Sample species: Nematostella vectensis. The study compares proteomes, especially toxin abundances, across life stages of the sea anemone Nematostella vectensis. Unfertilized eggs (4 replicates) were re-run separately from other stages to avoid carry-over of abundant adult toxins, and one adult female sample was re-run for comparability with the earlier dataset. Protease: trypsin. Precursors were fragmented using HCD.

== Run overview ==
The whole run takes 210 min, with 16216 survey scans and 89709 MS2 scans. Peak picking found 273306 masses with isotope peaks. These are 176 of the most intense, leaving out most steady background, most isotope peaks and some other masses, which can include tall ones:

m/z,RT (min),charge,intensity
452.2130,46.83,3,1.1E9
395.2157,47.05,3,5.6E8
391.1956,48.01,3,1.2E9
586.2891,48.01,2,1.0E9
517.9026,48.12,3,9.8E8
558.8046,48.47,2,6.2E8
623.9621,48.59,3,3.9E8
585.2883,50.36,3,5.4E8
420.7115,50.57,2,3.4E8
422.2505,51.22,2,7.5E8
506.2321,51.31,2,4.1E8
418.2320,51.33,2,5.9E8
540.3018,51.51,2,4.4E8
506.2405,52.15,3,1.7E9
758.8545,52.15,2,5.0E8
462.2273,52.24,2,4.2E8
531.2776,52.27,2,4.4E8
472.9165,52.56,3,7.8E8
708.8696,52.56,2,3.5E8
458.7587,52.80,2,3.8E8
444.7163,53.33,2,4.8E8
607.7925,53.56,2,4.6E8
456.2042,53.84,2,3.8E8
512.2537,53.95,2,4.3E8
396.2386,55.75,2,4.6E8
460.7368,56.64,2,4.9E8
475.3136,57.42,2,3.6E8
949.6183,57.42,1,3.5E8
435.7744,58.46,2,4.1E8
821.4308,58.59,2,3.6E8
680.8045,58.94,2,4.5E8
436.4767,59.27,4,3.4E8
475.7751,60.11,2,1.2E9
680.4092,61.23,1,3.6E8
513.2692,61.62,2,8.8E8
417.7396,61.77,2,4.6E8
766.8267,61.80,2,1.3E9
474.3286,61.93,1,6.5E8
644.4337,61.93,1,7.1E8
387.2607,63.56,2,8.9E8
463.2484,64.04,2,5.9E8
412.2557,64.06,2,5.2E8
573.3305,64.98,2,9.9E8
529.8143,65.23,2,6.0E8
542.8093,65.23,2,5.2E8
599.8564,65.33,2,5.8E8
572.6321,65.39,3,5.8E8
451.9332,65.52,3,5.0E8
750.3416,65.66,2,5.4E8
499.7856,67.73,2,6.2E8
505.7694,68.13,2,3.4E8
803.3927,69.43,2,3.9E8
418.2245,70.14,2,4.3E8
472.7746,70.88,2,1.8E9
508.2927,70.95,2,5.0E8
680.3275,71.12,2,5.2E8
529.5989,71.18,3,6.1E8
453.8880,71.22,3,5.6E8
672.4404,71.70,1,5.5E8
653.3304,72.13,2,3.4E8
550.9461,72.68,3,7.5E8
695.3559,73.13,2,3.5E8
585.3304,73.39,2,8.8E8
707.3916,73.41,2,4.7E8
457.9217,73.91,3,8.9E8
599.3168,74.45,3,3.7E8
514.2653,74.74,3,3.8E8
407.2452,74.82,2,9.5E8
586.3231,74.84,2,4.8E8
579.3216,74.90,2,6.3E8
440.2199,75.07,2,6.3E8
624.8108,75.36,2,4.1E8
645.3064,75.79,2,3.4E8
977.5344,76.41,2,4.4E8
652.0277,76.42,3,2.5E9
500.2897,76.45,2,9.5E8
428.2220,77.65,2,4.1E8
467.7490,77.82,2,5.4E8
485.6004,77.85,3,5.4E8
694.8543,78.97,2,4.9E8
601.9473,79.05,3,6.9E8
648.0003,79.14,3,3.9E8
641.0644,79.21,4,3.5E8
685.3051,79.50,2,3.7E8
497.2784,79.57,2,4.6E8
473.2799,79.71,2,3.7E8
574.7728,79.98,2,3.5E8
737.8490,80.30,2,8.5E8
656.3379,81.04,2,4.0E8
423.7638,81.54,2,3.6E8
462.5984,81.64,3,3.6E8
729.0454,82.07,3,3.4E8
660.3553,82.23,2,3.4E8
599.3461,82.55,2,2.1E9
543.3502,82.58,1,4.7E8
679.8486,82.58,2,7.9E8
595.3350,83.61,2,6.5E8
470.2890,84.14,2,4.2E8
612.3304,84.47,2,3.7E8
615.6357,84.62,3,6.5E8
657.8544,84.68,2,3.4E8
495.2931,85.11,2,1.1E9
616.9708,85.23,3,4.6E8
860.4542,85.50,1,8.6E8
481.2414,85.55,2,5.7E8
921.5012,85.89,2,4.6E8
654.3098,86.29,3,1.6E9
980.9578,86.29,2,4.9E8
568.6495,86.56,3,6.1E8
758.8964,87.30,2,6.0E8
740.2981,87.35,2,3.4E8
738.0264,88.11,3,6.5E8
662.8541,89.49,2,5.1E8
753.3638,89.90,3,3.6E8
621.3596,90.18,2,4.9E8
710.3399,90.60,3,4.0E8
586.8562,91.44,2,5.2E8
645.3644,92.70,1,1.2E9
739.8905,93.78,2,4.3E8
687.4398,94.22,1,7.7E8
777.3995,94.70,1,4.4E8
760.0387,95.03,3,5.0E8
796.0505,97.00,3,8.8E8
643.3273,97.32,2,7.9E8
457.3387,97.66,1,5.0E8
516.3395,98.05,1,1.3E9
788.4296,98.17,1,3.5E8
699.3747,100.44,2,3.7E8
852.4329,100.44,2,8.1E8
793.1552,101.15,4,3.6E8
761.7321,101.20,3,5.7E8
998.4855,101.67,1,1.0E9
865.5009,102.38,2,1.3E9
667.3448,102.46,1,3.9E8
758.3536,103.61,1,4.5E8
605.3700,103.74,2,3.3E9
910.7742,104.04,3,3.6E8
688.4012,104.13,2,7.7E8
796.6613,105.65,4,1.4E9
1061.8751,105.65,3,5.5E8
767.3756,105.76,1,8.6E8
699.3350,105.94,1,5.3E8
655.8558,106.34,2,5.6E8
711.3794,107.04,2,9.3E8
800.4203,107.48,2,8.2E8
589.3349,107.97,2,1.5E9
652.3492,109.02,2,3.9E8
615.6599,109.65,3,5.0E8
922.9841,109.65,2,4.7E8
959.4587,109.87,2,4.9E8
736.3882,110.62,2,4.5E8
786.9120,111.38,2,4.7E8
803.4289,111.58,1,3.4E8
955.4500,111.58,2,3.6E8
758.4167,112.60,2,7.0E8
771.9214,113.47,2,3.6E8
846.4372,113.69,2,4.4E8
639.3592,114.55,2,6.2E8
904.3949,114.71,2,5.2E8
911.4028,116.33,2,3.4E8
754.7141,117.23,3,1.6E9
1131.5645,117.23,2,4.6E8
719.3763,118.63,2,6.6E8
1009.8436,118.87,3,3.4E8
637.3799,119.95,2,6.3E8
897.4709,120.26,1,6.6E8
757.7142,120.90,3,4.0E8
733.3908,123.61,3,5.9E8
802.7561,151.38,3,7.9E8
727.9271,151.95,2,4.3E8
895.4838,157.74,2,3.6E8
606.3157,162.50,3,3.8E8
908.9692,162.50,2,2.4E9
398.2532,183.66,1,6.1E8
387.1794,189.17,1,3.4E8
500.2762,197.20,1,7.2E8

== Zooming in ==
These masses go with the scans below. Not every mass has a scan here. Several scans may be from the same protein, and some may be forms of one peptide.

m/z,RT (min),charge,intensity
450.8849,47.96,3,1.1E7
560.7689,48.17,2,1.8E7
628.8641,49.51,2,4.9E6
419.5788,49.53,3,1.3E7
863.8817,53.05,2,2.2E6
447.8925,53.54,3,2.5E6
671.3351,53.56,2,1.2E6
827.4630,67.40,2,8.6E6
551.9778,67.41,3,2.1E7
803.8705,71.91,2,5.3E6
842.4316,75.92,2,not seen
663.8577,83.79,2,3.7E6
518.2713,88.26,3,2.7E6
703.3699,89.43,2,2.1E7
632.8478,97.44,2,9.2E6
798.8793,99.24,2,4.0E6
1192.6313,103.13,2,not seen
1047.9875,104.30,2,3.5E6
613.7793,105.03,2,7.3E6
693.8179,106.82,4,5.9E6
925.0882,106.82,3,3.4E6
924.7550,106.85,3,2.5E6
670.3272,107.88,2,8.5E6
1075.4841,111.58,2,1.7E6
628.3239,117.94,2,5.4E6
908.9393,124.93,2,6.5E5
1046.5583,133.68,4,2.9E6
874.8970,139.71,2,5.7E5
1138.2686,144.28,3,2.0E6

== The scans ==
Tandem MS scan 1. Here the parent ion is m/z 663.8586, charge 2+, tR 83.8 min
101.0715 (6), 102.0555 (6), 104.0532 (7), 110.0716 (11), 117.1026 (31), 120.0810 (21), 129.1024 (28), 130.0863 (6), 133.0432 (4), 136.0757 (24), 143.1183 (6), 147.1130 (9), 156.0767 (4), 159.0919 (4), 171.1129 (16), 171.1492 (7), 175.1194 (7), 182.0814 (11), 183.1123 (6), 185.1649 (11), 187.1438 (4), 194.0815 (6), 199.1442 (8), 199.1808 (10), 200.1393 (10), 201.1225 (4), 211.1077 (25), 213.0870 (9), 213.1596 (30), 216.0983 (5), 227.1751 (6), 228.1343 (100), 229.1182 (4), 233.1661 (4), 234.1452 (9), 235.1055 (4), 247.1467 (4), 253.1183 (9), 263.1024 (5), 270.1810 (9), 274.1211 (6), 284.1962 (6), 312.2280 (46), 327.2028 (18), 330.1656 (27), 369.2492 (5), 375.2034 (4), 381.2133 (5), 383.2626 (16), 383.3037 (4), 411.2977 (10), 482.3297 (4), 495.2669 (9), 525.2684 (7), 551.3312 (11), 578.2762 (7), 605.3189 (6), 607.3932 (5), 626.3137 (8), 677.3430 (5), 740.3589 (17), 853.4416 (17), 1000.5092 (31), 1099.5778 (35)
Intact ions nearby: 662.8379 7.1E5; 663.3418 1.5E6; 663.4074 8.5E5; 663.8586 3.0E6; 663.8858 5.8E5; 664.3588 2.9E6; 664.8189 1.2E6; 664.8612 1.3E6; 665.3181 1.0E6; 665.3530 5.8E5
Assigned peaks: 101.0715 (immonium Q); 120.0810 (immonium F); 129.1024 (y1-H2O); 130.0863 (y1-NH3); 147.1130 (y1); 200.1393 (a2); 211.1077 (b2-NH3); 216.0983 (internal-NT); 228.1343 (b2); 234.1452 (y2); 235.1055 (internal-SF); 247.1467 (internal-VF); 327.2028 (b3); 375.2034 (internal-QVF); 381.2133 (y3); 525.2684 (y5); 605.3189 (y11-H2O^2); 626.3137 (y6); 740.3589 (y7); 853.4416 (y8); 1000.5092 (y9); 1099.5778 (y10)
What it could be:
  VQVFLNTGSFSK, 99%
Source protein: Integrin alpha-2 domain-containing protein (NEMVEDRAFT_v1g238305, A7RHH6)

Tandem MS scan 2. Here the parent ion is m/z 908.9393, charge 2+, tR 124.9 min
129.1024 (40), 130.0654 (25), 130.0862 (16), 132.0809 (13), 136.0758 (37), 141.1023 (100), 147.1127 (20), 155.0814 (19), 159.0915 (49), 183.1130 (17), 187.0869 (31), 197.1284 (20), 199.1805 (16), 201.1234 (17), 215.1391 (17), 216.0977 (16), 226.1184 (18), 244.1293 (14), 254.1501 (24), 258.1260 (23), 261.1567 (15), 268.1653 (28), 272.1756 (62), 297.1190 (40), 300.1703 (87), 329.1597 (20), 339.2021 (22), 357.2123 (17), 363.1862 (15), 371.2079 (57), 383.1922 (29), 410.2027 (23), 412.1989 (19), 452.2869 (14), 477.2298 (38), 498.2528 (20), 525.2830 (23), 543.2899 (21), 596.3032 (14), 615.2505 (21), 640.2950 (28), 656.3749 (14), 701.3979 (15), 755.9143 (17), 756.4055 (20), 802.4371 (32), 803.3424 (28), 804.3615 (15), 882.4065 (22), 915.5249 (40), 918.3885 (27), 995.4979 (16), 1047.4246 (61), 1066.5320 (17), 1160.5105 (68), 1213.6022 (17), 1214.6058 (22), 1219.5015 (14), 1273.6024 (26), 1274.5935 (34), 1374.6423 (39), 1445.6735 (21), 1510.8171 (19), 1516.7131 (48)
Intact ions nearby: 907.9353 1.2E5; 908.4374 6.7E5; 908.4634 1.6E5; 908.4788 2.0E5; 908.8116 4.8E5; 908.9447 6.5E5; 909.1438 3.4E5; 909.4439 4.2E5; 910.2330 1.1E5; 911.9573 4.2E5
Assigned peaks: 129.1024 (y1-H2O); 130.0862 (y1-NH3); 136.0758 (immonium Y); 147.1127 (y1); 159.0915 (immonium W); 197.1284 (internal-TL-H2O); 215.1391 (internal-TL); 216.0977 (internal-NT); 244.1293 (y2-H2O); 258.1260 (internal-WA); 272.1756 (a2); 300.1703 (b2); 329.1597 (internal-WAA); 357.2123 (internal-AATL); 363.1862 (y3); 371.2079 (b3); 477.2298 (y4); 525.2830 (b5-H2O); 543.2899 (b5); 640.2950 (y5); 656.3749 (b6); 918.3885 (y7); 1047.4246 (y8); 1160.5105 (y9); 1273.6024 (y10); 1374.6423 (y11); 1445.6735 (y12); 1516.7131 (y13)
What it could be:
  IWAATLIEDYYNTDK isolated at M+1, 90%
Source protein: Integrin alpha-2 domain-containing protein (NEMVEDRAFT_v1g238305, A7RHH6)

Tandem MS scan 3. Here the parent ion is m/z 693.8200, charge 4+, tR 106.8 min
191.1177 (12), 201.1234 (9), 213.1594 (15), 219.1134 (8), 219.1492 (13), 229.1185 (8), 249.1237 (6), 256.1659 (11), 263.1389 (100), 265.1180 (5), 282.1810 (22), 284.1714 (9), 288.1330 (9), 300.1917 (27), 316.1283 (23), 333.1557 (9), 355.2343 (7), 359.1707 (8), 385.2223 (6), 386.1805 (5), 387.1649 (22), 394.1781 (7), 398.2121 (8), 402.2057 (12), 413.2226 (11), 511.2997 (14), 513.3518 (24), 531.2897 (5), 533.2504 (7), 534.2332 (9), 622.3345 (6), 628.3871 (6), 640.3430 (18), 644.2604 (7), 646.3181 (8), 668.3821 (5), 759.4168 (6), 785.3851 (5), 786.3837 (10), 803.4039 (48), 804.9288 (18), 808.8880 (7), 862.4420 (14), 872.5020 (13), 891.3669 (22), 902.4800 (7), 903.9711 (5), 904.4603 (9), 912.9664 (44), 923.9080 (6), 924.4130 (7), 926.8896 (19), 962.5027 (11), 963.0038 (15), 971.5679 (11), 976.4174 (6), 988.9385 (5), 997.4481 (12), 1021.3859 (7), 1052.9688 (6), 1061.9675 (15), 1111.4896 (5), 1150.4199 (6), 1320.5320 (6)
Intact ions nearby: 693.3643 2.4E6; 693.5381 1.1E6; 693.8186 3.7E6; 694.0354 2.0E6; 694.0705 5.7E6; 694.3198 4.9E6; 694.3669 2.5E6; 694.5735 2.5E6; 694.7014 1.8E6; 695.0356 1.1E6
Assigned peaks: 284.1714 (y2); 316.1283 (b3-NH3); 333.1557 (b3); 386.1805 (b4-H2O); 387.1649 (b4-NH3); 398.2121 (y3); 402.2057 (y6^2); 511.2997 (y4); 533.2504 (b5-H2O); 534.2332 (b5-NH3); 622.3345 (y5-H2O); 640.3430 (y5); 785.3851 (y6-H2O); 786.3837 (y6-NH3); 803.4039 (y6); 808.8880 (y14^2); 891.3669 (b16-H2O^2); 902.4800 (y7); 923.9080 (y16^2); 924.4130 (y16^2 13C); 926.8896 (b17-H2O^2); 976.4174 (b18-H2O^2); 988.9385 (y17-NH3^2); 997.4481 (y17^2); 1052.9688 (y18-H2O^2); 1061.9675 (y18^2); 1111.4896 (y19^2)
What it could be:
  QGFAFVEFDDARDADDAVYELNHK, 99%
Source protein: RRM domain-containing protein (NEMVEDRAFT_v1g85456, A7RL13)

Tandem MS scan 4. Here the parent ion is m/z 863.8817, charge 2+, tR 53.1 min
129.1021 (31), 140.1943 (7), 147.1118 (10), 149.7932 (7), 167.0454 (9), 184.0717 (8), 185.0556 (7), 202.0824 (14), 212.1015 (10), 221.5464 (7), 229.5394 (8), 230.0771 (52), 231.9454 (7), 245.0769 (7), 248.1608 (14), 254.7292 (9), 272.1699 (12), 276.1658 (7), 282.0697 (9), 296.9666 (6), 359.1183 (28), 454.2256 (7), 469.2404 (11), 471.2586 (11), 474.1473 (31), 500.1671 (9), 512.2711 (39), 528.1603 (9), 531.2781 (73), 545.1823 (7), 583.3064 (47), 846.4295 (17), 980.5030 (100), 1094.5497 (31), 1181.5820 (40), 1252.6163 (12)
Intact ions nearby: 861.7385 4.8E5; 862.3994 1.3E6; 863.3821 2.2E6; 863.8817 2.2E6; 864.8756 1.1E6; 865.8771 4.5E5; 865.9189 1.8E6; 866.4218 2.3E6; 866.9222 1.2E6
Assigned peaks: 129.1021 (y1-H2O); 147.1118 (y1); 202.0824 (a2); 212.1015 (internal-NP); 230.0771 (b2); 245.0769 (internal-DE); 248.1608 (y2); 359.1183 (b3); 469.2404 (internal-PNSVA); 474.1473 (b4); 512.2711 (y4); 528.1603 (b5-NH3); 545.1823 (b5); 583.3064 (y5); 980.5030 (y9); 1094.5497 (y10); 1181.5820 (y11); 1252.6163 (y12)
What it could be:
  NDEDASNPNSVATYTK isolated at M+1, 99%
Source protein: Integrin alpha-2 domain-containing protein (NEMVEDRAFT_v1g238305, A7RHH6)

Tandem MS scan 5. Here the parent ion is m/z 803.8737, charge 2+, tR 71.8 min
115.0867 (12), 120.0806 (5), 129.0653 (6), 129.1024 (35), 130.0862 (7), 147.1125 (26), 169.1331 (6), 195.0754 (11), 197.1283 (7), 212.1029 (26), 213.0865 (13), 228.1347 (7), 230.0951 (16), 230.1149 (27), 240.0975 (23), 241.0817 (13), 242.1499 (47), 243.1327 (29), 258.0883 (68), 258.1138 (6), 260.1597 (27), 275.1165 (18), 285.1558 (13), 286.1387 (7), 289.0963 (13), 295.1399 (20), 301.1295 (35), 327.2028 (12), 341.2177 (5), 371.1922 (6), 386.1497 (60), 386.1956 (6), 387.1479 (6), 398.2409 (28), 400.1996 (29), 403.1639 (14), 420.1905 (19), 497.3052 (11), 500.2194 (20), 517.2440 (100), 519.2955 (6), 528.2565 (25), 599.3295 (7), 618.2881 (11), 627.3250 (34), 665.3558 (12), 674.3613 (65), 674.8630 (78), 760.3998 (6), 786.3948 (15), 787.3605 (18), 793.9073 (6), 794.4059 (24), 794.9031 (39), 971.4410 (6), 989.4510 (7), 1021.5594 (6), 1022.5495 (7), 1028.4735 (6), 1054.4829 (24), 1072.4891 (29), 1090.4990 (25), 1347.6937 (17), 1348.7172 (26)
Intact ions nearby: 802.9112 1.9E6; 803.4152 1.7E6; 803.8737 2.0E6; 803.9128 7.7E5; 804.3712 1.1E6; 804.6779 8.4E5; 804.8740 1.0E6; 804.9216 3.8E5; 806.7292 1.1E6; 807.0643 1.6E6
Assigned peaks: 242.1499 (y2-H2O); 243.1327 (y2-NH3); 260.1597 (y2); 301.1295 (b2); 327.2028 (internal-VQV); 386.1497 (internal-PC[Carbamidomethyl]Q); 400.1996 (b3); 403.1639 (y3-NH3); 420.1905 (y3); 500.2194 (y4-NH3); 517.2440 (y4); 528.2565 (b4); 599.3295 (a5); 618.2881 (y5); 627.3250 (b5); 787.3605 (b6); 971.4410 (b8-H2O); 989.4510 (b8); 1072.4891 (b9-H2O); 1090.4990 (b9)
What it could be:
  YHVQVC[Carbamidomethyl]TTTPC[Carbamidomethyl]QL, 99%
Source protein: NADH dehydrogenase [ubiquinone] flavoprotein 2, mitochondrial (NEMVEDRAFT_v1g90754, A7RRK0)

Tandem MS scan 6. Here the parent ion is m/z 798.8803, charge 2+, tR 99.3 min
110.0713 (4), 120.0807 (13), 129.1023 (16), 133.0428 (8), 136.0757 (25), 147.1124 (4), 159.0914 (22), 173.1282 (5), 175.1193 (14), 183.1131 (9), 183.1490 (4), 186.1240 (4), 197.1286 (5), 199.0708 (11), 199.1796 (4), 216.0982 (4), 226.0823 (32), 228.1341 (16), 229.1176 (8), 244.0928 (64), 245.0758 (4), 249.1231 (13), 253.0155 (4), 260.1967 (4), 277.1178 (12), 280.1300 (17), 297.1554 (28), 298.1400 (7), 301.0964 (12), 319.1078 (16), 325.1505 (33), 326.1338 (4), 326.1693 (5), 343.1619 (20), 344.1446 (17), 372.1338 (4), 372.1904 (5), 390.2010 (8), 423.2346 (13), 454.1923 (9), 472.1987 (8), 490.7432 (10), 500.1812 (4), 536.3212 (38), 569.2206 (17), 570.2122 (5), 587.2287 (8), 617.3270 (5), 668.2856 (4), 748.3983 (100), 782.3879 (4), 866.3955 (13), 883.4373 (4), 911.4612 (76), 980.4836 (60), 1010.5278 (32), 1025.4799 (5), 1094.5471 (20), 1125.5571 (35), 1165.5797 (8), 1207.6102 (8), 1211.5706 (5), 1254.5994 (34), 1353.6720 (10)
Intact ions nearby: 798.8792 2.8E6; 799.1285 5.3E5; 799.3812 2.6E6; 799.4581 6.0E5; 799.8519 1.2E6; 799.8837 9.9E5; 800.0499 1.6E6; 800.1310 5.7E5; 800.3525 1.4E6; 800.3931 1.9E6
Assigned peaks: 120.0807 (immonium F); 136.0757 (immonium Y); 175.1193 (y1); 216.0982 (a2); 226.0823 (b2-H2O); 229.1176 (internal-VE); 244.0928 (b2); 245.0758 (internal-ED); 249.1231 (internal-TF); 325.1505 (b3-H2O); 326.1338 (b3-NH3); 326.1693 (internal-PDI); 343.1619 (b3); 344.1446 (internal-VED); 423.2346 (y3); 454.1923 (b4-H2O); 472.1987 (b4); 536.3212 (y4); 569.2206 (b5-H2O); 570.2122 (b5-NH3); 587.2287 (b5); 668.2856 (b6-H2O); 748.3983 (y6); 911.4612 (y7); 1010.5278 (y8); 1125.5571 (y9); 1254.5994 (y10); 1353.6720 (y11)
What it could be:
  ENVEDVYPDITFR, 99%
Source protein: Integrin alpha-2 domain-containing protein (NEMVEDRAFT_v1g238305, A7RHH6)

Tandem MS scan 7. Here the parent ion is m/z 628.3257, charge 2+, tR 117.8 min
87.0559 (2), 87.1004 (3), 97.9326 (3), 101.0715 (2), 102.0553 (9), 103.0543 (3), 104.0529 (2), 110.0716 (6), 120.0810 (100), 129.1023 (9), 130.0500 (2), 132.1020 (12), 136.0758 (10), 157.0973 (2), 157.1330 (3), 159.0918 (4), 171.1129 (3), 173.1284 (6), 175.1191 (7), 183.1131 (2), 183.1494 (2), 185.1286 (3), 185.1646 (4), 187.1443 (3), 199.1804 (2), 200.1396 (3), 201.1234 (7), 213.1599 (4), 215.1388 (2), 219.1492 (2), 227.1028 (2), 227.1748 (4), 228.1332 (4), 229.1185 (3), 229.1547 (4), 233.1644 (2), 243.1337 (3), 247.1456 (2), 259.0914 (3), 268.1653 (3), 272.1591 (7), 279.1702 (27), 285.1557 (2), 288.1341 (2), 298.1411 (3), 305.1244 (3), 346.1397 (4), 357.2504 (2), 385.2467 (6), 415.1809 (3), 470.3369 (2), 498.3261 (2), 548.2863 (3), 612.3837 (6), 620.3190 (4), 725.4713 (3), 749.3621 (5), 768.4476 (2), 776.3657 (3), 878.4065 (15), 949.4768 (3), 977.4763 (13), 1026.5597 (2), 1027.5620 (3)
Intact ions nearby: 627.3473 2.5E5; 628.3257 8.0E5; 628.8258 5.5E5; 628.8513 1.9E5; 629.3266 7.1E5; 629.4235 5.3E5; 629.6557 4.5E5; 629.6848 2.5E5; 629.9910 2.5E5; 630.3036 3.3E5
Assigned peaks: 102.0553 (immonium E); 120.0810 (immonium F); 132.1020 (y1); 183.1131 (b2-NH3); 200.1396 (b2); 201.1234 (internal-EV-CO); 215.1388 (internal-LE-CO); 219.1492 (internal-VF-CO); 229.1185 (internal-EV); 243.1337 (internal-LE); 247.1456 (internal-VF); 259.0914 (internal-EE); 279.1702 (y2); 620.3190 (b5); 749.3621 (b6); 878.4065 (b7); 949.4768 (a8); 977.4763 (b8)
What it could be:
  KAC[Carbamidomethyl]FLEEVFL, 99%
Source protein: Integrin alpha-2 domain-containing protein (NEMVEDRAFT_v1g238305, A7RHH6)

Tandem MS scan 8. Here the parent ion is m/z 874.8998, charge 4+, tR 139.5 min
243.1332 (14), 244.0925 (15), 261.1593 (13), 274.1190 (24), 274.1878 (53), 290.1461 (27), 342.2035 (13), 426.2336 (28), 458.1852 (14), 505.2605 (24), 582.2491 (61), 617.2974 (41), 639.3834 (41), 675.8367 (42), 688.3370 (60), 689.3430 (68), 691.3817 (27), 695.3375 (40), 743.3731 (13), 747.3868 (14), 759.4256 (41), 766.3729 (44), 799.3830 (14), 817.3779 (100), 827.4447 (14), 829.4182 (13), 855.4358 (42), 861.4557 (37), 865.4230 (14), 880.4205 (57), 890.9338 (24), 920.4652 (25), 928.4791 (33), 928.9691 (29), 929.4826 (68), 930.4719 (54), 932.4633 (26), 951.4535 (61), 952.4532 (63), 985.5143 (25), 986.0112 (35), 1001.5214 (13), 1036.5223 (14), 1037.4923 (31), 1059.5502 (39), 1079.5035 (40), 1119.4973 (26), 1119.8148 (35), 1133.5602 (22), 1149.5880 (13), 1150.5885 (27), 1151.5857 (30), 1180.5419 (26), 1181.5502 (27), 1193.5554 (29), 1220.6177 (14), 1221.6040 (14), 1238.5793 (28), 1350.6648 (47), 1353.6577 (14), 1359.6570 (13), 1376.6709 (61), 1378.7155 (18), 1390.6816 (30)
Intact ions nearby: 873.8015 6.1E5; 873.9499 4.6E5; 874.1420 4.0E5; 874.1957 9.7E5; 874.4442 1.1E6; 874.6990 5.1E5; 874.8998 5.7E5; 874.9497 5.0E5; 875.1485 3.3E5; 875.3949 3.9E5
Assigned peaks: 274.1878 (y2); 617.2974 (y5); 688.3370 (y6); 689.3430 (y6 13C); 799.3830 (y7-H2O); 817.3779 (y7); 930.4719 (y8); 1119.4973 (b10-NH3); 1180.5419 (y10); 1181.5502 (y10 13C)
What it could be:
  EKDDVTIMGFFDGEDDKMLESYLEANNDVR isolated at M+1, 60%
Source protein: Protein disulfide-isomerase (NEMVEDRAFT_v1g193399, A7STM8), if the peptide is right

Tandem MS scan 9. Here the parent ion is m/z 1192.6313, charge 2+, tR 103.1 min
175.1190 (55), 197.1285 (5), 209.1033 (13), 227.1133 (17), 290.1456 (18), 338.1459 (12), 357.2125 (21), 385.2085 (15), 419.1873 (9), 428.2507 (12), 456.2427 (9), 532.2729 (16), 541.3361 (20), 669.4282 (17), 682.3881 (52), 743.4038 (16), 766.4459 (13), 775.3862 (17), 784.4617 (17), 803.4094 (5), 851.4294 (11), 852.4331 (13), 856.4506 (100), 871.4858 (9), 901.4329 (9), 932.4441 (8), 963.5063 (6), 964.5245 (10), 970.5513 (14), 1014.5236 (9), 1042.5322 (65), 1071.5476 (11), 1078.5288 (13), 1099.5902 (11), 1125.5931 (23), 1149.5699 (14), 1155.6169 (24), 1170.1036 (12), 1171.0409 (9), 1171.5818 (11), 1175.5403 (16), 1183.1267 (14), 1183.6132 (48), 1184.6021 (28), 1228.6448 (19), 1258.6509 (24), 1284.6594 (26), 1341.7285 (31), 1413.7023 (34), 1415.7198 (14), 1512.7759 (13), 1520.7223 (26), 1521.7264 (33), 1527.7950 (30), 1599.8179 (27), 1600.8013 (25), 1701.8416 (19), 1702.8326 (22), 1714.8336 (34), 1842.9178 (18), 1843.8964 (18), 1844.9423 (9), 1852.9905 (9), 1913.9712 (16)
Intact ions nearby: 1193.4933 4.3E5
Assigned peaks: 175.1190 (y1); 227.1133 (b2-NH3); 428.2507 (internal-VNIT); 456.2427 (internal-IDIN); 682.3881 (b6); 851.4294 (y15^2); 932.4441 (y8); 1125.5931 (b10); 1183.1267 (parent-H2O^2); 1183.6132 (parent-NH3^2); 1258.6509 (y11); 1701.8416 (y15); 1702.8326 (y15 13C)
What it could be:
  SRPIIDINTDVNITPNPFNSR isolated at M+1, 60%
Source protein: Integrin alpha-2 domain-containing protein (NEMVEDRAFT_v1g238305, A7RHH6), if the peptide is right

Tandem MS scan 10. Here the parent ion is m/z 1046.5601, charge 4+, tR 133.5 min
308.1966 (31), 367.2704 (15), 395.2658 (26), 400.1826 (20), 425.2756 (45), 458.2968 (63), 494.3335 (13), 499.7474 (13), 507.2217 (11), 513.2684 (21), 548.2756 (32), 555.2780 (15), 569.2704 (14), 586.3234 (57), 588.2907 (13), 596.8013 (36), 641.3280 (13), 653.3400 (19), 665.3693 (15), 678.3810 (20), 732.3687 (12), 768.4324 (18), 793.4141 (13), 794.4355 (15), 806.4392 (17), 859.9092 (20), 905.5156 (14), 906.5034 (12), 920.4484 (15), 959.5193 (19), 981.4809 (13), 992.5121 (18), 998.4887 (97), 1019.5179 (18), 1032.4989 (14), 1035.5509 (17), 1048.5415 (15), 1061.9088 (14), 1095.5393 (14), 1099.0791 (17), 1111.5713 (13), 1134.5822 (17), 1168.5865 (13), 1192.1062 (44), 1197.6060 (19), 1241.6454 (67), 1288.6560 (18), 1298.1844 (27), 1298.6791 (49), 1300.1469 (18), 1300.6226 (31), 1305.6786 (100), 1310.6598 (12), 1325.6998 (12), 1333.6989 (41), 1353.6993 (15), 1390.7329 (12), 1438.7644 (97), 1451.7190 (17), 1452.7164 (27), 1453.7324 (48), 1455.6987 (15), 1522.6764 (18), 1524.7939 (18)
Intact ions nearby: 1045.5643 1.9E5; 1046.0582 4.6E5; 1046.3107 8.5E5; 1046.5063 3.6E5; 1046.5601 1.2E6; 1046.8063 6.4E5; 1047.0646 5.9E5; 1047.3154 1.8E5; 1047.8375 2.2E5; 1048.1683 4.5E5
Assigned peaks: 308.1966 (internal-PPI); 395.2658 (internal-IPLA); 400.1826 (b4); 458.2968 (y4); 494.3335 (internal-PLAIV); 499.7474 (b9^2); 513.2684 (b5); 548.2756 (b10^2); 588.2907 (b11-NH3^2); 596.8013 (b11^2); 641.3280 (b6); 653.3400 (b12^2); 678.3810 (y6); 806.4392 (y7); 905.5156 (y8); 959.5193 (y26^3); 998.4887 (b9); 1048.5415 (y18^2); 1061.9088 (y29^3); 1095.5393 (b10); 1099.0791 (y19^2); 1134.5822 (y20^2); 1192.1062 (y21^2); 1197.6060 (y10); 1241.6454 (y22^2); 1288.6560 (b12-NH3); 1298.1844 (y23^2); 1298.6791 (y23^2 13C); 1305.6786 (b12); 1325.6998 (y11); 1333.6989 (y24^2); 1438.7644 (y26^2); 1524.7939 (y13)
What it could be:
  AAQELQKNDPPIPLAIVDATIESELAQKYEVQGYPTLK isolated at M+2, 99%
Source protein: Protein disulfide-isomerase (NEMVEDRAFT_v1g193399, A7STM8)

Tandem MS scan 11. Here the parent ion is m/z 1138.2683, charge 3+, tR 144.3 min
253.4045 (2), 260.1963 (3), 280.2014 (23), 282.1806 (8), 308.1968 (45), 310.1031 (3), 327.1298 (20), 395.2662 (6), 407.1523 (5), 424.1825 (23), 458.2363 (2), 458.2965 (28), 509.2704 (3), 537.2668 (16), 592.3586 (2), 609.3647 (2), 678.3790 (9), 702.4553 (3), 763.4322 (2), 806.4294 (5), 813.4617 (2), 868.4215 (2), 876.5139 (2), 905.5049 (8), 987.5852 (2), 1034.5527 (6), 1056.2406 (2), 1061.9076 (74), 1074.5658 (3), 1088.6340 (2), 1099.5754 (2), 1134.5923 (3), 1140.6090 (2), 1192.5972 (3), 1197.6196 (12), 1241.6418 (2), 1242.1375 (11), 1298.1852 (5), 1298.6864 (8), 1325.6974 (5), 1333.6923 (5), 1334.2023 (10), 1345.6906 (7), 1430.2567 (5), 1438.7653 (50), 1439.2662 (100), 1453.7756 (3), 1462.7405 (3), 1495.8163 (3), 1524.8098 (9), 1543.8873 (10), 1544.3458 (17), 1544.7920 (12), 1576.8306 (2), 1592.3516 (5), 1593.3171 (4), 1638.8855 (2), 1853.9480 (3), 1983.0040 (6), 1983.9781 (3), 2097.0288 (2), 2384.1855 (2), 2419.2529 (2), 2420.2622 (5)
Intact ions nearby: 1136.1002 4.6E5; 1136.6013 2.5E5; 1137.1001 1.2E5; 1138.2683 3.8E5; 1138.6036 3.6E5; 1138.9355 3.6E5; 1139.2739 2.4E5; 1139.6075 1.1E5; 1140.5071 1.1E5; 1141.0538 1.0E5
Assigned peaks: 260.1963 (y2); 282.1806 (internal-PLA); 308.1968 (internal-PPI); 310.1031 (b3-NH3); 327.1298 (b3); 395.2662 (internal-IPLA); 407.1523 (b4-NH3); 424.1825 (b4); 458.2965 (y4); 509.2704 (y9-NH3^2); 537.2668 (b5); 678.3790 (y6); 806.4294 (y7); 905.5049 (y8); 1034.5527 (y9); 1061.9076 (y29^3); 1099.5754 (b21-H2O^2); 1134.5923 (y20^2); 1197.6196 (y10); 1241.6418 (y22^2); 1298.1852 (y23^2); 1298.6864 (y23^2 13C); 1325.6974 (y11); 1333.6923 (y24^2); 1334.2023 (y24^2 13C); 1430.2567 (y26-NH3^2); 1438.7653 (y26^2); 1439.2662 (y26^2 13C); 1453.7756 (y12); 1524.8098 (y13); 1592.3516 (y29^2); 1853.9480 (y16); 1983.0040 (y17)
What it could be:
  NDPPIPLAIVDATIESELAQKYEVQGYPTLK, 99%
Source protein: Protein disulfide-isomerase (NEMVEDRAFT_v1g193399, A7STM8)

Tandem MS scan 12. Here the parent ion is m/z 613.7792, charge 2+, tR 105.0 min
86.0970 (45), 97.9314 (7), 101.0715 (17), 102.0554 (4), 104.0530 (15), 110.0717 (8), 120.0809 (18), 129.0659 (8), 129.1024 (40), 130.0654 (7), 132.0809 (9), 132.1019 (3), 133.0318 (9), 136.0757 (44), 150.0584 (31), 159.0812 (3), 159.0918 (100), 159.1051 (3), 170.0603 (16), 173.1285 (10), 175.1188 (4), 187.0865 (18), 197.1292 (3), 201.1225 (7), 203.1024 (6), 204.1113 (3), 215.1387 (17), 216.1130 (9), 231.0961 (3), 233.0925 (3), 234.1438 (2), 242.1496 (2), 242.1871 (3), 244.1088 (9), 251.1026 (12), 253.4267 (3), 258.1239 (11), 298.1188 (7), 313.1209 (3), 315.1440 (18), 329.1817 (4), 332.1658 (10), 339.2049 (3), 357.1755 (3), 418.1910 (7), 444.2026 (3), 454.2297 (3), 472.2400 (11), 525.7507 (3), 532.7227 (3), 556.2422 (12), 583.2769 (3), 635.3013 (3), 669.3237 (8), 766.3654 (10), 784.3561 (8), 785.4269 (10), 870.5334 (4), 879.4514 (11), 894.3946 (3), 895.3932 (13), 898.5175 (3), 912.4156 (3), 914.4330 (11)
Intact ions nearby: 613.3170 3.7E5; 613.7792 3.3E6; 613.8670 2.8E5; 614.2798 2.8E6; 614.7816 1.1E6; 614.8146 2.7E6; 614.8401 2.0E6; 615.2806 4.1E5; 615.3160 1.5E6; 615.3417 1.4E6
Assigned peaks: 86.0970 (immonium L/I); 101.0715 (a2); 104.0530 (immonium M); 129.0659 (b2); 136.0757 (immonium Y); 150.0584 (y1); 159.0918 (immonium W); 216.1130 (internal-GW-CO); 242.1871 (internal-LK); 244.1088 (internal-GW); 313.1209 (y2); 315.1440 (b3); 357.1755 (internal-QDL); 472.2400 (internal-DLKD); 556.2422 (y4); 669.3237 (y5); 784.3561 (y6); 894.3946 (y7-H2O); 895.3932 (y7-NH3); 912.4156 (y7); 914.4330 (b8)
What it could be:
  AGWQDLKDYM, 99%
Source protein: RRM domain-containing protein (NEMVEDRAFT_v1g85456, A7RL13)

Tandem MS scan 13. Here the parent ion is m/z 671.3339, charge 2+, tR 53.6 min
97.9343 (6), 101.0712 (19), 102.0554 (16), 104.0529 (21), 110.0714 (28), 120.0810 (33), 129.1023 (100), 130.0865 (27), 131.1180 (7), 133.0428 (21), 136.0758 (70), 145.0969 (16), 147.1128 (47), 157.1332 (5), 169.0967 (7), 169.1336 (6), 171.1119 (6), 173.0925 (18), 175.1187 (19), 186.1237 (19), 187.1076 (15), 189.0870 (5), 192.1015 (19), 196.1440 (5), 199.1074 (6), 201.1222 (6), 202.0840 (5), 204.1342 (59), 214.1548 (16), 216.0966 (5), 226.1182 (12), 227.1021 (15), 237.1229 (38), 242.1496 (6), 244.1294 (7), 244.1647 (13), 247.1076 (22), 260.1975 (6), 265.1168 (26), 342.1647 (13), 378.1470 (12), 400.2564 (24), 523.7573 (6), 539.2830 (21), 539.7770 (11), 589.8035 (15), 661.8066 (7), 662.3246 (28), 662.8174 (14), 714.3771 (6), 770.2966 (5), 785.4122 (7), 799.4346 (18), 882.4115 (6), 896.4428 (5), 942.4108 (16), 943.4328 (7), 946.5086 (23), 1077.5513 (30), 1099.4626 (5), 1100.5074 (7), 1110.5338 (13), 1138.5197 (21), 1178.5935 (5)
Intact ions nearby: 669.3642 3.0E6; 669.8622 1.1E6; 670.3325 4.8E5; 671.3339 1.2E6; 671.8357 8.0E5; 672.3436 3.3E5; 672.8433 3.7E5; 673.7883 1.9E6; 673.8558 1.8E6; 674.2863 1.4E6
Assigned peaks: 102.0554 (immonium E); 104.0529 (immonium M); 120.0810 (immonium F); 129.1023 (y1-H2O); 130.0865 (y1-NH3); 136.0758 (immonium Y); 147.1128 (y1); 186.1237 (y2-H2O); 187.1076 (y2-NH3); 199.1074 (internal-EP-CO); 204.1342 (y2); 227.1021 (internal-EP); 237.1229 (a2); 247.1076 (b2-H2O); 265.1168 (b2); 378.1470 (b3-H2O); 400.2564 (y4); 539.2830 (y9^2); 589.8035 (y10^2); 662.3246 (parent-H2O^2); 662.8174 (parent-NH3^2); 799.4346 (y7); 942.4108 (b7); 946.5086 (y8); 1077.5513 (y9); 1110.5338 (a9); 1138.5197 (b9); 1178.5935 (y10)
What it could be:
  YTMFNREPVGK, 99%
Source protein: NADH dehydrogenase [ubiquinone] flavoprotein 2, mitochondrial (NEMVEDRAFT_v1g90754, A7RRK0)

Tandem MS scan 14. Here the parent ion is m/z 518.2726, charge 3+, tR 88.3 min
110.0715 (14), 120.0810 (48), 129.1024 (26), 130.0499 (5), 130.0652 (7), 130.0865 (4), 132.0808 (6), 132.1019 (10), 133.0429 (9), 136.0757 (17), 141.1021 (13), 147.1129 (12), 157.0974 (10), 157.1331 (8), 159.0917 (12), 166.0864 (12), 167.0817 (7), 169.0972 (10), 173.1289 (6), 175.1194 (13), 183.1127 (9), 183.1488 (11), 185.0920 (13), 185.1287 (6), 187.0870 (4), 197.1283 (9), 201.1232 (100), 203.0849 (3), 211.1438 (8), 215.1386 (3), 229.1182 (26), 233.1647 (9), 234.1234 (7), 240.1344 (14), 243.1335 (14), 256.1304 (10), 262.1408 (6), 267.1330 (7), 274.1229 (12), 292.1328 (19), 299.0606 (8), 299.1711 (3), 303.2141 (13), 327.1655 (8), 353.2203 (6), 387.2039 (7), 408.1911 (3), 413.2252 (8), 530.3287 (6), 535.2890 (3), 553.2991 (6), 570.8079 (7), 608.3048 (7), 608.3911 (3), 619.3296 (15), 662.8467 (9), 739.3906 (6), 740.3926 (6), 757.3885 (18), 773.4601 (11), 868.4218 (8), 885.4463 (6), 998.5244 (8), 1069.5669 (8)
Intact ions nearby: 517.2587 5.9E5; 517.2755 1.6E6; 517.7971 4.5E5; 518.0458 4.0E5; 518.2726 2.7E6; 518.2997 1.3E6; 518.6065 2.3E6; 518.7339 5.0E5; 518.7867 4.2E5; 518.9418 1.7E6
Assigned peaks: 120.0810 (immonium F); 129.1024 (y1-H2O); 130.0865 (y1-NH3); 136.0757 (immonium Y); 141.1021 (internal-PA-CO); 147.1129 (y1); 157.0974 (internal-SP-CO); 157.1331 (internal-AL-CO); 167.0817 (internal-SP-H2O); 169.0972 (internal-PA); 185.0920 (internal-SP); 185.1287 (internal-AL); 201.1232 (a2); 229.1182 (b2); 240.1344 (internal-PAA); 256.1304 (internal-SPA); 262.1408 (y2); 299.1711 (internal-LQG); 327.1655 (internal-SPAA); 353.2203 (internal-PAAL); 413.2252 (y11^3); 535.2890 (y9^2); 553.2991 (y4); 570.8079 (y10^2); 619.3296 (y11^2); 662.8467 (y12^2); 757.3885 (y6); 868.4218 (y7-NH3); 885.4463 (y7); 998.5244 (y8); 1069.5669 (y9)
What it could be:
  DLSPAALQGFYKDK, 99%
Source protein: Protein disulfide-isomerase (NEMVEDRAFT_v1g193399, A7STM8)

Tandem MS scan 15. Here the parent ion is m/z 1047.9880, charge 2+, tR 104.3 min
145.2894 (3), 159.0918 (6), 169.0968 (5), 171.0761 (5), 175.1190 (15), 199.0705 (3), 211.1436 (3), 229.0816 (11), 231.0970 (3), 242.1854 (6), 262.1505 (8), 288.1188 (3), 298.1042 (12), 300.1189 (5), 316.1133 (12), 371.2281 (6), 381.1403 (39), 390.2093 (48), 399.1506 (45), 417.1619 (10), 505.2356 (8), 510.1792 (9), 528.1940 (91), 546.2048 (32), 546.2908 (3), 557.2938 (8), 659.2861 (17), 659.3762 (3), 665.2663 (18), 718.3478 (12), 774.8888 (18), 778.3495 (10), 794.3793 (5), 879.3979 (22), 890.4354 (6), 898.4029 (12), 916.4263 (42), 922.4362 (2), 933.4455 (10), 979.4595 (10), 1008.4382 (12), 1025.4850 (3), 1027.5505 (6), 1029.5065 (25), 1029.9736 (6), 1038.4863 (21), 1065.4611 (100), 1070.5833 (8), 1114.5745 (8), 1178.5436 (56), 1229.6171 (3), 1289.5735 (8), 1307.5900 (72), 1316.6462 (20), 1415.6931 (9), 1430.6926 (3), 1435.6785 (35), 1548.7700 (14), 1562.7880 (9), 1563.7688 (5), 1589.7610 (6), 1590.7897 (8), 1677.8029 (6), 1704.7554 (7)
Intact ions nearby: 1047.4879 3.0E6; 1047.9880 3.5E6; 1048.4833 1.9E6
Assigned peaks: no ion series assigned
What it could be: no reliable match

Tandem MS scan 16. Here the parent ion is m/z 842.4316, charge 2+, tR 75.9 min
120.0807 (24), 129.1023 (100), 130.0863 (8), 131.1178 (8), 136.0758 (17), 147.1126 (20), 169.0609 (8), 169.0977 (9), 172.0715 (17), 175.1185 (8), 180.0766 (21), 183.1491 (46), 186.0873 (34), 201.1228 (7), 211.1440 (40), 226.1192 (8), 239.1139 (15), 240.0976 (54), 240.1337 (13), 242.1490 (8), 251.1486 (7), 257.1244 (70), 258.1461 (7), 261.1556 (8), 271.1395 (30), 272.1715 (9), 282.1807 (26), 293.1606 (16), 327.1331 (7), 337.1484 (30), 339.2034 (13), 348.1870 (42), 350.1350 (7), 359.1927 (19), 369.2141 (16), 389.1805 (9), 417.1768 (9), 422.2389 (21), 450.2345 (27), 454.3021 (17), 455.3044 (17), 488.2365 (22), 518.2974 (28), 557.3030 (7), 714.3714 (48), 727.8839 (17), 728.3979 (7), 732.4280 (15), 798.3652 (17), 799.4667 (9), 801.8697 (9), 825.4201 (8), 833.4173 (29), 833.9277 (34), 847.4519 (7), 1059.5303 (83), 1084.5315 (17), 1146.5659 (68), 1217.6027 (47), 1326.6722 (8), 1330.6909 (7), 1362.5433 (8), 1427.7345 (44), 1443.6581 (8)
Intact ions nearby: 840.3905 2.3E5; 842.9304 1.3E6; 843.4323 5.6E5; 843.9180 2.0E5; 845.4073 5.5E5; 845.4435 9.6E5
Assigned peaks: 129.1023 (y1-H2O); 130.0863 (y1-NH3); 147.1126 (y1); 169.0609 (b2-NH3); 169.0977 (internal-AP); 183.1491 (internal-PL-CO); 186.0873 (b2); 201.1228 (internal-IS); 211.1440 (internal-PL); 226.1192 (internal-GAP); 239.1139 (b3-H2O); 240.0976 (b3-NH3); 240.1337 (internal-GIS-H2O); 257.1244 (b3); 258.1461 (internal-GIS); 261.1556 (y2); 282.1807 (internal-APL); 337.1484 (b4-NH3); 339.2034 (internal-GAPL); 348.1870 (y3); 369.2141 (internal-PLAS); 450.2345 (b5-NH3); 518.2974 (y5); 714.3714 (y14^2); 732.4280 (y7); 833.4173 (parent-H2O^2); 847.4519 (y8); 1059.5303 (y10); 1146.5659 (y11); 1217.6027 (y12); 1330.6909 (y13); 1427.7345 (y14)
What it could be:
  QGAPLASPDDTLGISNK, 99%
Source protein: Uncharacterized protein (NEMVEDRAFT_v1g247410, A7SU26)

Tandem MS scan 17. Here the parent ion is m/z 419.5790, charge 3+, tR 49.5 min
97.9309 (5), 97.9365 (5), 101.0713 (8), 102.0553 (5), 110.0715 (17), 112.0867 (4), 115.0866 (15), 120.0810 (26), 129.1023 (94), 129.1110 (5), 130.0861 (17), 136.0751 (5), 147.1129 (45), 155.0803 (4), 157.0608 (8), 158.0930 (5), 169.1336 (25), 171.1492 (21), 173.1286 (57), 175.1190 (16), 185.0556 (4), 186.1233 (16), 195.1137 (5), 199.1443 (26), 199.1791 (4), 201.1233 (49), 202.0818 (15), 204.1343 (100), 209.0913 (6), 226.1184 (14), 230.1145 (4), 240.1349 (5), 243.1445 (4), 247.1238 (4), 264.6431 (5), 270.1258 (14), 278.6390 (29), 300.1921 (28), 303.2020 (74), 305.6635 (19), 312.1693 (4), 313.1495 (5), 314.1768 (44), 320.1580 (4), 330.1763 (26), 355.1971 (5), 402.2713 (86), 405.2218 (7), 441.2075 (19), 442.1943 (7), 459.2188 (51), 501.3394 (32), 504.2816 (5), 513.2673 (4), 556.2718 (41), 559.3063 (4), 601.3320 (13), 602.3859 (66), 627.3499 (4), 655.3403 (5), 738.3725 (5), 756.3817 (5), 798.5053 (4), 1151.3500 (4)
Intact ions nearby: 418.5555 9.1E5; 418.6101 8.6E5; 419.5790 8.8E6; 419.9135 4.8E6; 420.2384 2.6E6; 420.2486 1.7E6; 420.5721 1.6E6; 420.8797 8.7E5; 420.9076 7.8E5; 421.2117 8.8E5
Assigned peaks: 102.0553 (immonium E); 129.1023 (y1-H2O); 130.0861 (y1-NH3); 147.1129 (y1); 171.1492 (internal-VV-CO); 173.1286 (internal-VT-CO); 185.0556 (b2-NH3); 186.1233 (y2-H2O); 199.1443 (internal-VV); 201.1233 (internal-VT); 202.0818 (b2); 204.1343 (y2); 230.1145 (b4^2); 243.1445 (internal-NK); 270.1258 (b5-NH3^2); 278.6390 (b5^2); 300.1921 (internal-VTV); 303.2020 (y3); 312.1693 (b3-H2O); 313.1495 (b3-NH3); 330.1763 (b3); 355.1971 (internal-KEP); 402.2713 (y4); 441.2075 (b4-H2O); 442.1943 (b4-NH3); 459.2188 (b4); 501.3394 (y5); 556.2718 (b5); 602.3859 (y6); 655.3403 (b6); 738.3725 (b7-H2O); 756.3817 (b7); 798.5053 (y8)
What it could be:
  SNKEPVTVVVGK, 99%
Source protein: Protein disulfide-isomerase (NEMVEDRAFT_v1g193399, A7STM8)

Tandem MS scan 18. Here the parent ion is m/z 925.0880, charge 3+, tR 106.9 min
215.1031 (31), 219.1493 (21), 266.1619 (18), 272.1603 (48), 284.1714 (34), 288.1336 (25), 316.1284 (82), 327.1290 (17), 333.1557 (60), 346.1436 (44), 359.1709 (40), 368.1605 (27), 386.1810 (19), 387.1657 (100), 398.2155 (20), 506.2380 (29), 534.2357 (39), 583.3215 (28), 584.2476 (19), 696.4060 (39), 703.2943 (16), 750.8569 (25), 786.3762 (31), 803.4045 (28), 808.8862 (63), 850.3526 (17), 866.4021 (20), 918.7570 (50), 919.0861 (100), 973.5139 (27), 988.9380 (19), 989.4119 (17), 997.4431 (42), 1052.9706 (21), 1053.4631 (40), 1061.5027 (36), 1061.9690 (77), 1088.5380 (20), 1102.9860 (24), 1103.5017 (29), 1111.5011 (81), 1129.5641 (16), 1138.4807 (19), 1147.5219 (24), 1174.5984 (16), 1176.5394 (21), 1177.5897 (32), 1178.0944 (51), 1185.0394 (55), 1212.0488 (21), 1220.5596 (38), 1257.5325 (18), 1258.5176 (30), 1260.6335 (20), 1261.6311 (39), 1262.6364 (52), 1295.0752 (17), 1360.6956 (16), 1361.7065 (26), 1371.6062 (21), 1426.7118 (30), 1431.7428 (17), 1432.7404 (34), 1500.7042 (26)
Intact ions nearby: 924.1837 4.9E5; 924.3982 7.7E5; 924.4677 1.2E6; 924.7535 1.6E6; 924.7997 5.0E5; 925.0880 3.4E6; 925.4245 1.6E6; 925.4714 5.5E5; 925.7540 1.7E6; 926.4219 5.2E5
Assigned peaks: 266.1619 (y2-H2O); 284.1714 (y2); 316.1284 (b3-NH3); 333.1557 (b3); 386.1810 (b4-H2O); 387.1657 (b4-NH3); 398.2155 (y3); 534.2357 (b5-NH3); 786.3762 (y6-NH3); 803.4045 (y6); 808.8862 (y14^2); 866.4021 (y15^2); 918.7570 (parent-H2O^3); 919.0861 (parent-NH3^3); 973.5139 (y8); 988.9380 (y17-NH3^2); 997.4431 (y17^2); 1052.9706 (y18-H2O^2); 1053.4631 (y18-NH3^2); 1061.9690 (y18^2); 1088.5380 (y9); 1102.9860 (y19-NH3^2); 1111.5011 (y19^2); 1138.4807 (b10-H2O); 1185.0394 (y20^2); 1212.0488 (y21-NH3^2); 1220.5596 (y21^2); 1371.6062 (y12-H2O)
What it could be:
  QGFAFVEFDDARDADDAVYELNHK isolated at M+1, 98%
Source protein: RRM domain-containing protein (NEMVEDRAFT_v1g85456, A7RL13)

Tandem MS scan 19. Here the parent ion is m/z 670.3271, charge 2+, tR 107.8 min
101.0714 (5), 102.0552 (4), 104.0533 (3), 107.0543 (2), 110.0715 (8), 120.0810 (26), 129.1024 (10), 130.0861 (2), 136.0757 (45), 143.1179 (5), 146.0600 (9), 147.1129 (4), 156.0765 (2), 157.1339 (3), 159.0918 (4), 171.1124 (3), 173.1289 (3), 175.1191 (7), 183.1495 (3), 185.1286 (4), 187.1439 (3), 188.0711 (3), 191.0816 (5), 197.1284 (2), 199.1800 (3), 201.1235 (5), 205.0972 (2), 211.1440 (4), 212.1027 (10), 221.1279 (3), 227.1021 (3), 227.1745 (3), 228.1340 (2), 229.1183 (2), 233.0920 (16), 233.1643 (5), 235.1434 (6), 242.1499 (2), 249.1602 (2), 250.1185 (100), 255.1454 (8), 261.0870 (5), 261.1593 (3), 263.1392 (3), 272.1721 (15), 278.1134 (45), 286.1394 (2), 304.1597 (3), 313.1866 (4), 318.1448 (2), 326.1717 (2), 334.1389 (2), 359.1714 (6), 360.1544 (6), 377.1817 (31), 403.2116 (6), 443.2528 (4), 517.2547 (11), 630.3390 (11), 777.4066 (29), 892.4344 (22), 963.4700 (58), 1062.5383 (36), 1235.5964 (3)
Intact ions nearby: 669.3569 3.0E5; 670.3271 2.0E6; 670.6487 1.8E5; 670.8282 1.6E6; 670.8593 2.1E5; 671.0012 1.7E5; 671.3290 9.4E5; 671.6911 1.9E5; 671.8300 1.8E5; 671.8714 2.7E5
Assigned peaks: 104.0533 (immonium M); 120.0810 (immonium F); 136.0757 (immonium Y); 143.1179 (internal-VA-CO); 171.1124 (internal-VA); 175.1191 (y1); 228.1340 (internal-LN); 233.1643 (internal-FL-CO); 235.1434 (internal-YV-CO); 250.1185 (a2); 255.1454 (y2-NH3); 261.0870 (b2-NH3); 261.1593 (internal-FL); 263.1392 (internal-YV); 272.1721 (y2); 278.1134 (b2); 286.1394 (internal-VAD); 334.1389 (internal-ADF); 359.1714 (b3-H2O); 360.1544 (b3-NH3); 377.1817 (b3); 403.2116 (y3); 517.2547 (y4); 630.3390 (y5); 777.4066 (y6); 892.4344 (y7); 963.4700 (y8); 1062.5383 (y9)
What it could be:
  NYVADFLNMPR, 99%
Source protein: NADH dehydrogenase [ubiquinone] flavoprotein 2, mitochondrial (NEMVEDRAFT_v1g90754, A7RRK0)

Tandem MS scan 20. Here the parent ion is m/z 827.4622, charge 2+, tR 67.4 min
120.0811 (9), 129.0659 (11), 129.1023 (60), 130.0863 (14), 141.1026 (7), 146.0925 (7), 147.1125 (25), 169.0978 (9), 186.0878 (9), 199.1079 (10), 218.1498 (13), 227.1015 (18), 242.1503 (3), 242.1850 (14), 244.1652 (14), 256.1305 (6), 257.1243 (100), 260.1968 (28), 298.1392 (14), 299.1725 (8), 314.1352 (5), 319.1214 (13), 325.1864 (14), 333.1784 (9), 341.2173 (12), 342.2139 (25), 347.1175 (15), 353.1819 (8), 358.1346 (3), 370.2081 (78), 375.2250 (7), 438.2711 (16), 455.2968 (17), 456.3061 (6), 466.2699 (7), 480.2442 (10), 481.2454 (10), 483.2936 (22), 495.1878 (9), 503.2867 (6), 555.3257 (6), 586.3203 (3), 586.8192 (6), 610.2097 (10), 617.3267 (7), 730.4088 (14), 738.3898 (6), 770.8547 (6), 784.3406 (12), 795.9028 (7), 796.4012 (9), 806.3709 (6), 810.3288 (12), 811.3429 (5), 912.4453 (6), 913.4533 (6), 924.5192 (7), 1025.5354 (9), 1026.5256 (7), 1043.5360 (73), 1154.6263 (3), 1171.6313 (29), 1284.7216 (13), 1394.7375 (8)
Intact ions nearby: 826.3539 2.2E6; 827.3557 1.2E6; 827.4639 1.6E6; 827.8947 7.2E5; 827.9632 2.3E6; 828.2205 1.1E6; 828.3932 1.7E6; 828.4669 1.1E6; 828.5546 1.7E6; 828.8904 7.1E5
Assigned peaks: 129.0659 (b2); 129.1023 (y1-H2O); 130.0863 (y1-NH3); 147.1125 (y1); 186.0878 (internal-GQ); 199.1079 (internal-PT); 242.1503 (internal-QL); 242.1850 (y2-H2O); 257.1243 (b3); 260.1968 (y2); 299.1725 (internal-GQL); 314.1352 (internal-PTD); 342.2139 (a4); 353.1819 (b4-NH3); 358.1346 (internal-NQD); 370.2081 (b4); 375.2250 (y3); 455.2968 (a5); 466.2699 (b5-NH3); 483.2936 (b5); 503.2867 (y4); 586.3203 (y10^2); 617.3267 (y5); 730.4088 (y6); 924.5192 (b9); 1025.5354 (y9-H2O); 1043.5360 (y9); 1171.6313 (y10); 1284.7216 (y11); 1394.7375 (b13)
What it could be:
  AGQLIKPTDINQDLK, 99%
Source protein: Integrin alpha-2 domain-containing protein (NEMVEDRAFT_v1g238305, A7RHH6)

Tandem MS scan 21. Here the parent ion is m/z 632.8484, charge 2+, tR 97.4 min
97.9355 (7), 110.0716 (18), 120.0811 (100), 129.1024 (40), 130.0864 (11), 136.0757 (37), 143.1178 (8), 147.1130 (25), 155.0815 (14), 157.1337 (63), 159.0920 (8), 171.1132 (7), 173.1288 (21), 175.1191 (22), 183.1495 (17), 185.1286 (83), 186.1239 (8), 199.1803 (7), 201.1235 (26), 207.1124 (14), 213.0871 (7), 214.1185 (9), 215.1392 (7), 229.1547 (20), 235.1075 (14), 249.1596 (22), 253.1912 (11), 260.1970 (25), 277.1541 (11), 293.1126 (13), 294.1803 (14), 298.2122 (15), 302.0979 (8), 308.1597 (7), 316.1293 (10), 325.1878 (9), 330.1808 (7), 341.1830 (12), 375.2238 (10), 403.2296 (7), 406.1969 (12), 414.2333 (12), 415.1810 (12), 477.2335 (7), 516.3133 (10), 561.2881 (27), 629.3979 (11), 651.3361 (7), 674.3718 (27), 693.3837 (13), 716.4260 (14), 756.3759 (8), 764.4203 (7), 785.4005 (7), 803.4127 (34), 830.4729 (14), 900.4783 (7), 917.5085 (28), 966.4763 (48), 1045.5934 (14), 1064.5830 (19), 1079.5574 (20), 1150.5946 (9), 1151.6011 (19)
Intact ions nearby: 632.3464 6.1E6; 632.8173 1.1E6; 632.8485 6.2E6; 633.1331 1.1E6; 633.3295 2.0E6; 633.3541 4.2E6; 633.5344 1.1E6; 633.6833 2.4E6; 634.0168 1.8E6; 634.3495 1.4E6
Assigned peaks: 120.0811 (immonium F); 173.1288 (a2); 175.1191 (y1); 201.1235 (b2); 330.1808 (b3-H2O); 403.2296 (y3); 516.3133 (y4); 629.3979 (y5); 716.4260 (y6); 830.4729 (y7); 900.4783 (y8-NH3); 917.5085 (y8); 1064.5830 (y9); 1151.6011 (y10)
What it could be:
  ISFSNSLLLDR, 99%
Source protein: Uncharacterized protein (NEMVEDRAFT_v1g247410, A7SU26)
Looks chimeric with: LAIYELGEDIK (2+), giving 147.1130 (y1); 185.1286 (b2); 260.1970 (y2); 298.2122 (b3); 375.2238 (y3); 561.2881 (y5); 674.3718 (y6); 803.4127 (y7); 966.4763 (y8); 1079.5574 (y9); 1150.5946 (y10)

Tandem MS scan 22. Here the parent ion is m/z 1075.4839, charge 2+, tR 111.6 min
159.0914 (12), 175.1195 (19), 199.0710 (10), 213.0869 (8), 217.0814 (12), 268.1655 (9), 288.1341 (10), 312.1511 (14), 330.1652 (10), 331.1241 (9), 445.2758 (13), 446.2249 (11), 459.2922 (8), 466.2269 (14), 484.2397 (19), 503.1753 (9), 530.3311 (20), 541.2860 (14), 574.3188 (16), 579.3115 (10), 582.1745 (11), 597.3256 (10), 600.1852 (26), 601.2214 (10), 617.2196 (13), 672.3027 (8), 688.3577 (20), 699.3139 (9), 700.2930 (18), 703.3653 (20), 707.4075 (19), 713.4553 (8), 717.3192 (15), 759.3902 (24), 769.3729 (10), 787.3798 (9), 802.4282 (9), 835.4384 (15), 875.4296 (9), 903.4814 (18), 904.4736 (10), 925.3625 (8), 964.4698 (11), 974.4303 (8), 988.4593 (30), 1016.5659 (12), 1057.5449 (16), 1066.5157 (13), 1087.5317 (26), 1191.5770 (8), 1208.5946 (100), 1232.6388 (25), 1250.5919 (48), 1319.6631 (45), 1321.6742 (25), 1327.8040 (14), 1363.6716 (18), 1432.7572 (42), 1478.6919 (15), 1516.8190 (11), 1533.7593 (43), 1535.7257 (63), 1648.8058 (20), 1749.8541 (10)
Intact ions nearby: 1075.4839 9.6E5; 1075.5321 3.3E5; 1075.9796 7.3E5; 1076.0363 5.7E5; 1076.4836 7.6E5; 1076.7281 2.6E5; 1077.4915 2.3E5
Assigned peaks: 199.0710 (b2-H2O); 217.0814 (b2); 445.2758 (y4); 503.1753 (b5); 574.3188 (y5); 600.1852 (b6-NH3); 617.2196 (b6); 688.3577 (y6); 835.4384 (y7); 925.3625 (b9-NH3); 964.4698 (y8); 1191.5770 (y10-NH3); 1208.5946 (y10); 1321.6742 (y11); 1533.7593 (y13)
What it could be:
  DTDGNNPDLPFEFNEANLK, 99%
Source protein: NADH dehydrogenase [ubiquinone] flavoprotein 2, mitochondrial (NEMVEDRAFT_v1g90754, A7RRK0)

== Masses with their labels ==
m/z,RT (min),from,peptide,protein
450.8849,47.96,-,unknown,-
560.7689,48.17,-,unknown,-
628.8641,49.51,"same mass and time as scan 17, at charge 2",SNKEPVTVVVGK,Protein disulfide-isomerase (A7STM8)
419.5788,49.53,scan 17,SNKEPVTVVVGK,Protein disulfide-isomerase (A7STM8)
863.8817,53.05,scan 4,NDEDASNPNSVATYTK isolated at M+1,Integrin alpha-2 domain-containing protein (A7RHH6)
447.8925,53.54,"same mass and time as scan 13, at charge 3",YTMFNREPVGK,"NADH dehydrogenase [ubiquinone] flavoprotein 2, mitochondrial (A7RRK0)"
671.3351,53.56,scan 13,YTMFNREPVGK,"NADH dehydrogenase [ubiquinone] flavoprotein 2, mitochondrial (A7RRK0)"
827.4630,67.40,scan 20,AGQLIKPTDINQDLK,Integrin alpha-2 domain-containing protein (A7RHH6)
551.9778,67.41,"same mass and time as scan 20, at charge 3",AGQLIKPTDINQDLK,Integrin alpha-2 domain-containing protein (A7RHH6)
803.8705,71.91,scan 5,YHVQVC[Carbamidomethyl]TTTPC[Carbamidomethyl]QL,"NADH dehydrogenase [ubiquinone] flavoprotein 2, mitochondrial (A7RRK0)"
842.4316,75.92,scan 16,QGAPLASPDDTLGISNK,Uncharacterized protein (A7SU26)
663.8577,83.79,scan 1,VQVFLNTGSFSK,Integrin alpha-2 domain-containing protein (A7RHH6)
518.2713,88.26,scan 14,DLSPAALQGFYKDK,Protein disulfide-isomerase (A7STM8)
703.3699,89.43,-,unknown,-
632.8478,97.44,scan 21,ISFSNSLLLDR,Uncharacterized protein (A7SU26)
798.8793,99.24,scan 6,ENVEDVYPDITFR,Integrin alpha-2 domain-containing protein (A7RHH6)
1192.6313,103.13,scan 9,SRPIIDINTDVNITPNPFNSR isolated at M+1 (uncertain),"Integrin alpha-2 domain-containing protein (A7RHH6), if the peptide is right"
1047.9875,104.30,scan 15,unknown,-
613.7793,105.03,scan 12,AGWQDLKDYM,RRM domain-containing protein (A7RL13)
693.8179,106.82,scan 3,QGFAFVEFDDARDADDAVYELNHK,RRM domain-containing protein (A7RL13)
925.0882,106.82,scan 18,QGFAFVEFDDARDADDAVYELNHK isolated at M+1,RRM domain-containing protein (A7RL13)
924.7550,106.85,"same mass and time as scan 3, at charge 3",QGFAFVEFDDARDADDAVYELNHK,RRM domain-containing protein (A7RL13)
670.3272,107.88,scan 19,NYVADFLNMPR,"NADH dehydrogenase [ubiquinone] flavoprotein 2, mitochondrial (A7RRK0)"
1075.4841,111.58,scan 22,DTDGNNPDLPFEFNEANLK,"NADH dehydrogenase [ubiquinone] flavoprotein 2, mitochondrial (A7RRK0)"
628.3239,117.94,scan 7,KAC[Carbamidomethyl]FLEEVFL,Integrin alpha-2 domain-containing protein (A7RHH6)
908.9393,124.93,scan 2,IWAATLIEDYYNTDK isolated at M+1,Integrin alpha-2 domain-containing protein (A7RHH6)
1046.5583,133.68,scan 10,AAQELQKNDPPIPLAIVDATIESELAQKYEVQGYPTLK isolated at M+2,Protein disulfide-isomerase (A7STM8)
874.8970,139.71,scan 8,EKDDVTIMGFFDGEDDKMLESYLEANNDVR isolated at M+1 (uncertain),"Protein disulfide-isomerase (A7STM8), if the peptide is right"
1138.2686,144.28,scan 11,NDPPIPLAIVDATIESELAQKYEVQGYPTLK,Protein disulfide-isomerase (A7STM8)

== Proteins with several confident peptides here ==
- Scans 1, 2, 4, 6, 7 and 20: 6 peptides of Integrin alpha-2 domain-containing protein (NEMVEDRAFT_v1g238305, A7RHH6). These scans cover residues 175-190, 434-448, 588-597, 599-611, 934-945 and 1162-1176 of its 1283 residues. Scan 9 may belong here too.
- Scans 3, 12 and 18: 2 peptides of RRM domain-containing protein (NEMVEDRAFT_v1g85456, A7RL13). These scans cover residues 39-62 and 116-125 of its 185 residues.
- Scans 5, 13, 19 and 22: 4 peptides of NADH dehydrogenase [ubiquinone] flavoprotein 2, mitochondrial (NEMVEDRAFT_v1g90754, A7RRK0). These scans cover residues 19-37, 76-86 and 96-119 of its 202 residues.
- Scans 10, 11, 14 and 17: 4 peptides of Protein disulfide-isomerase (NEMVEDRAFT_v1g193399, A7STM8). These scans cover residues 218-255, 377-390 and 522-533 of its 646 residues. Scan 8 may belong here too.
- Scans 16 and 21: 2 peptides of Uncharacterized protein (NEMVEDRAFT_v1g247410, A7SU26). These scans cover residues 70-80 and 384-400 of its 403 residues.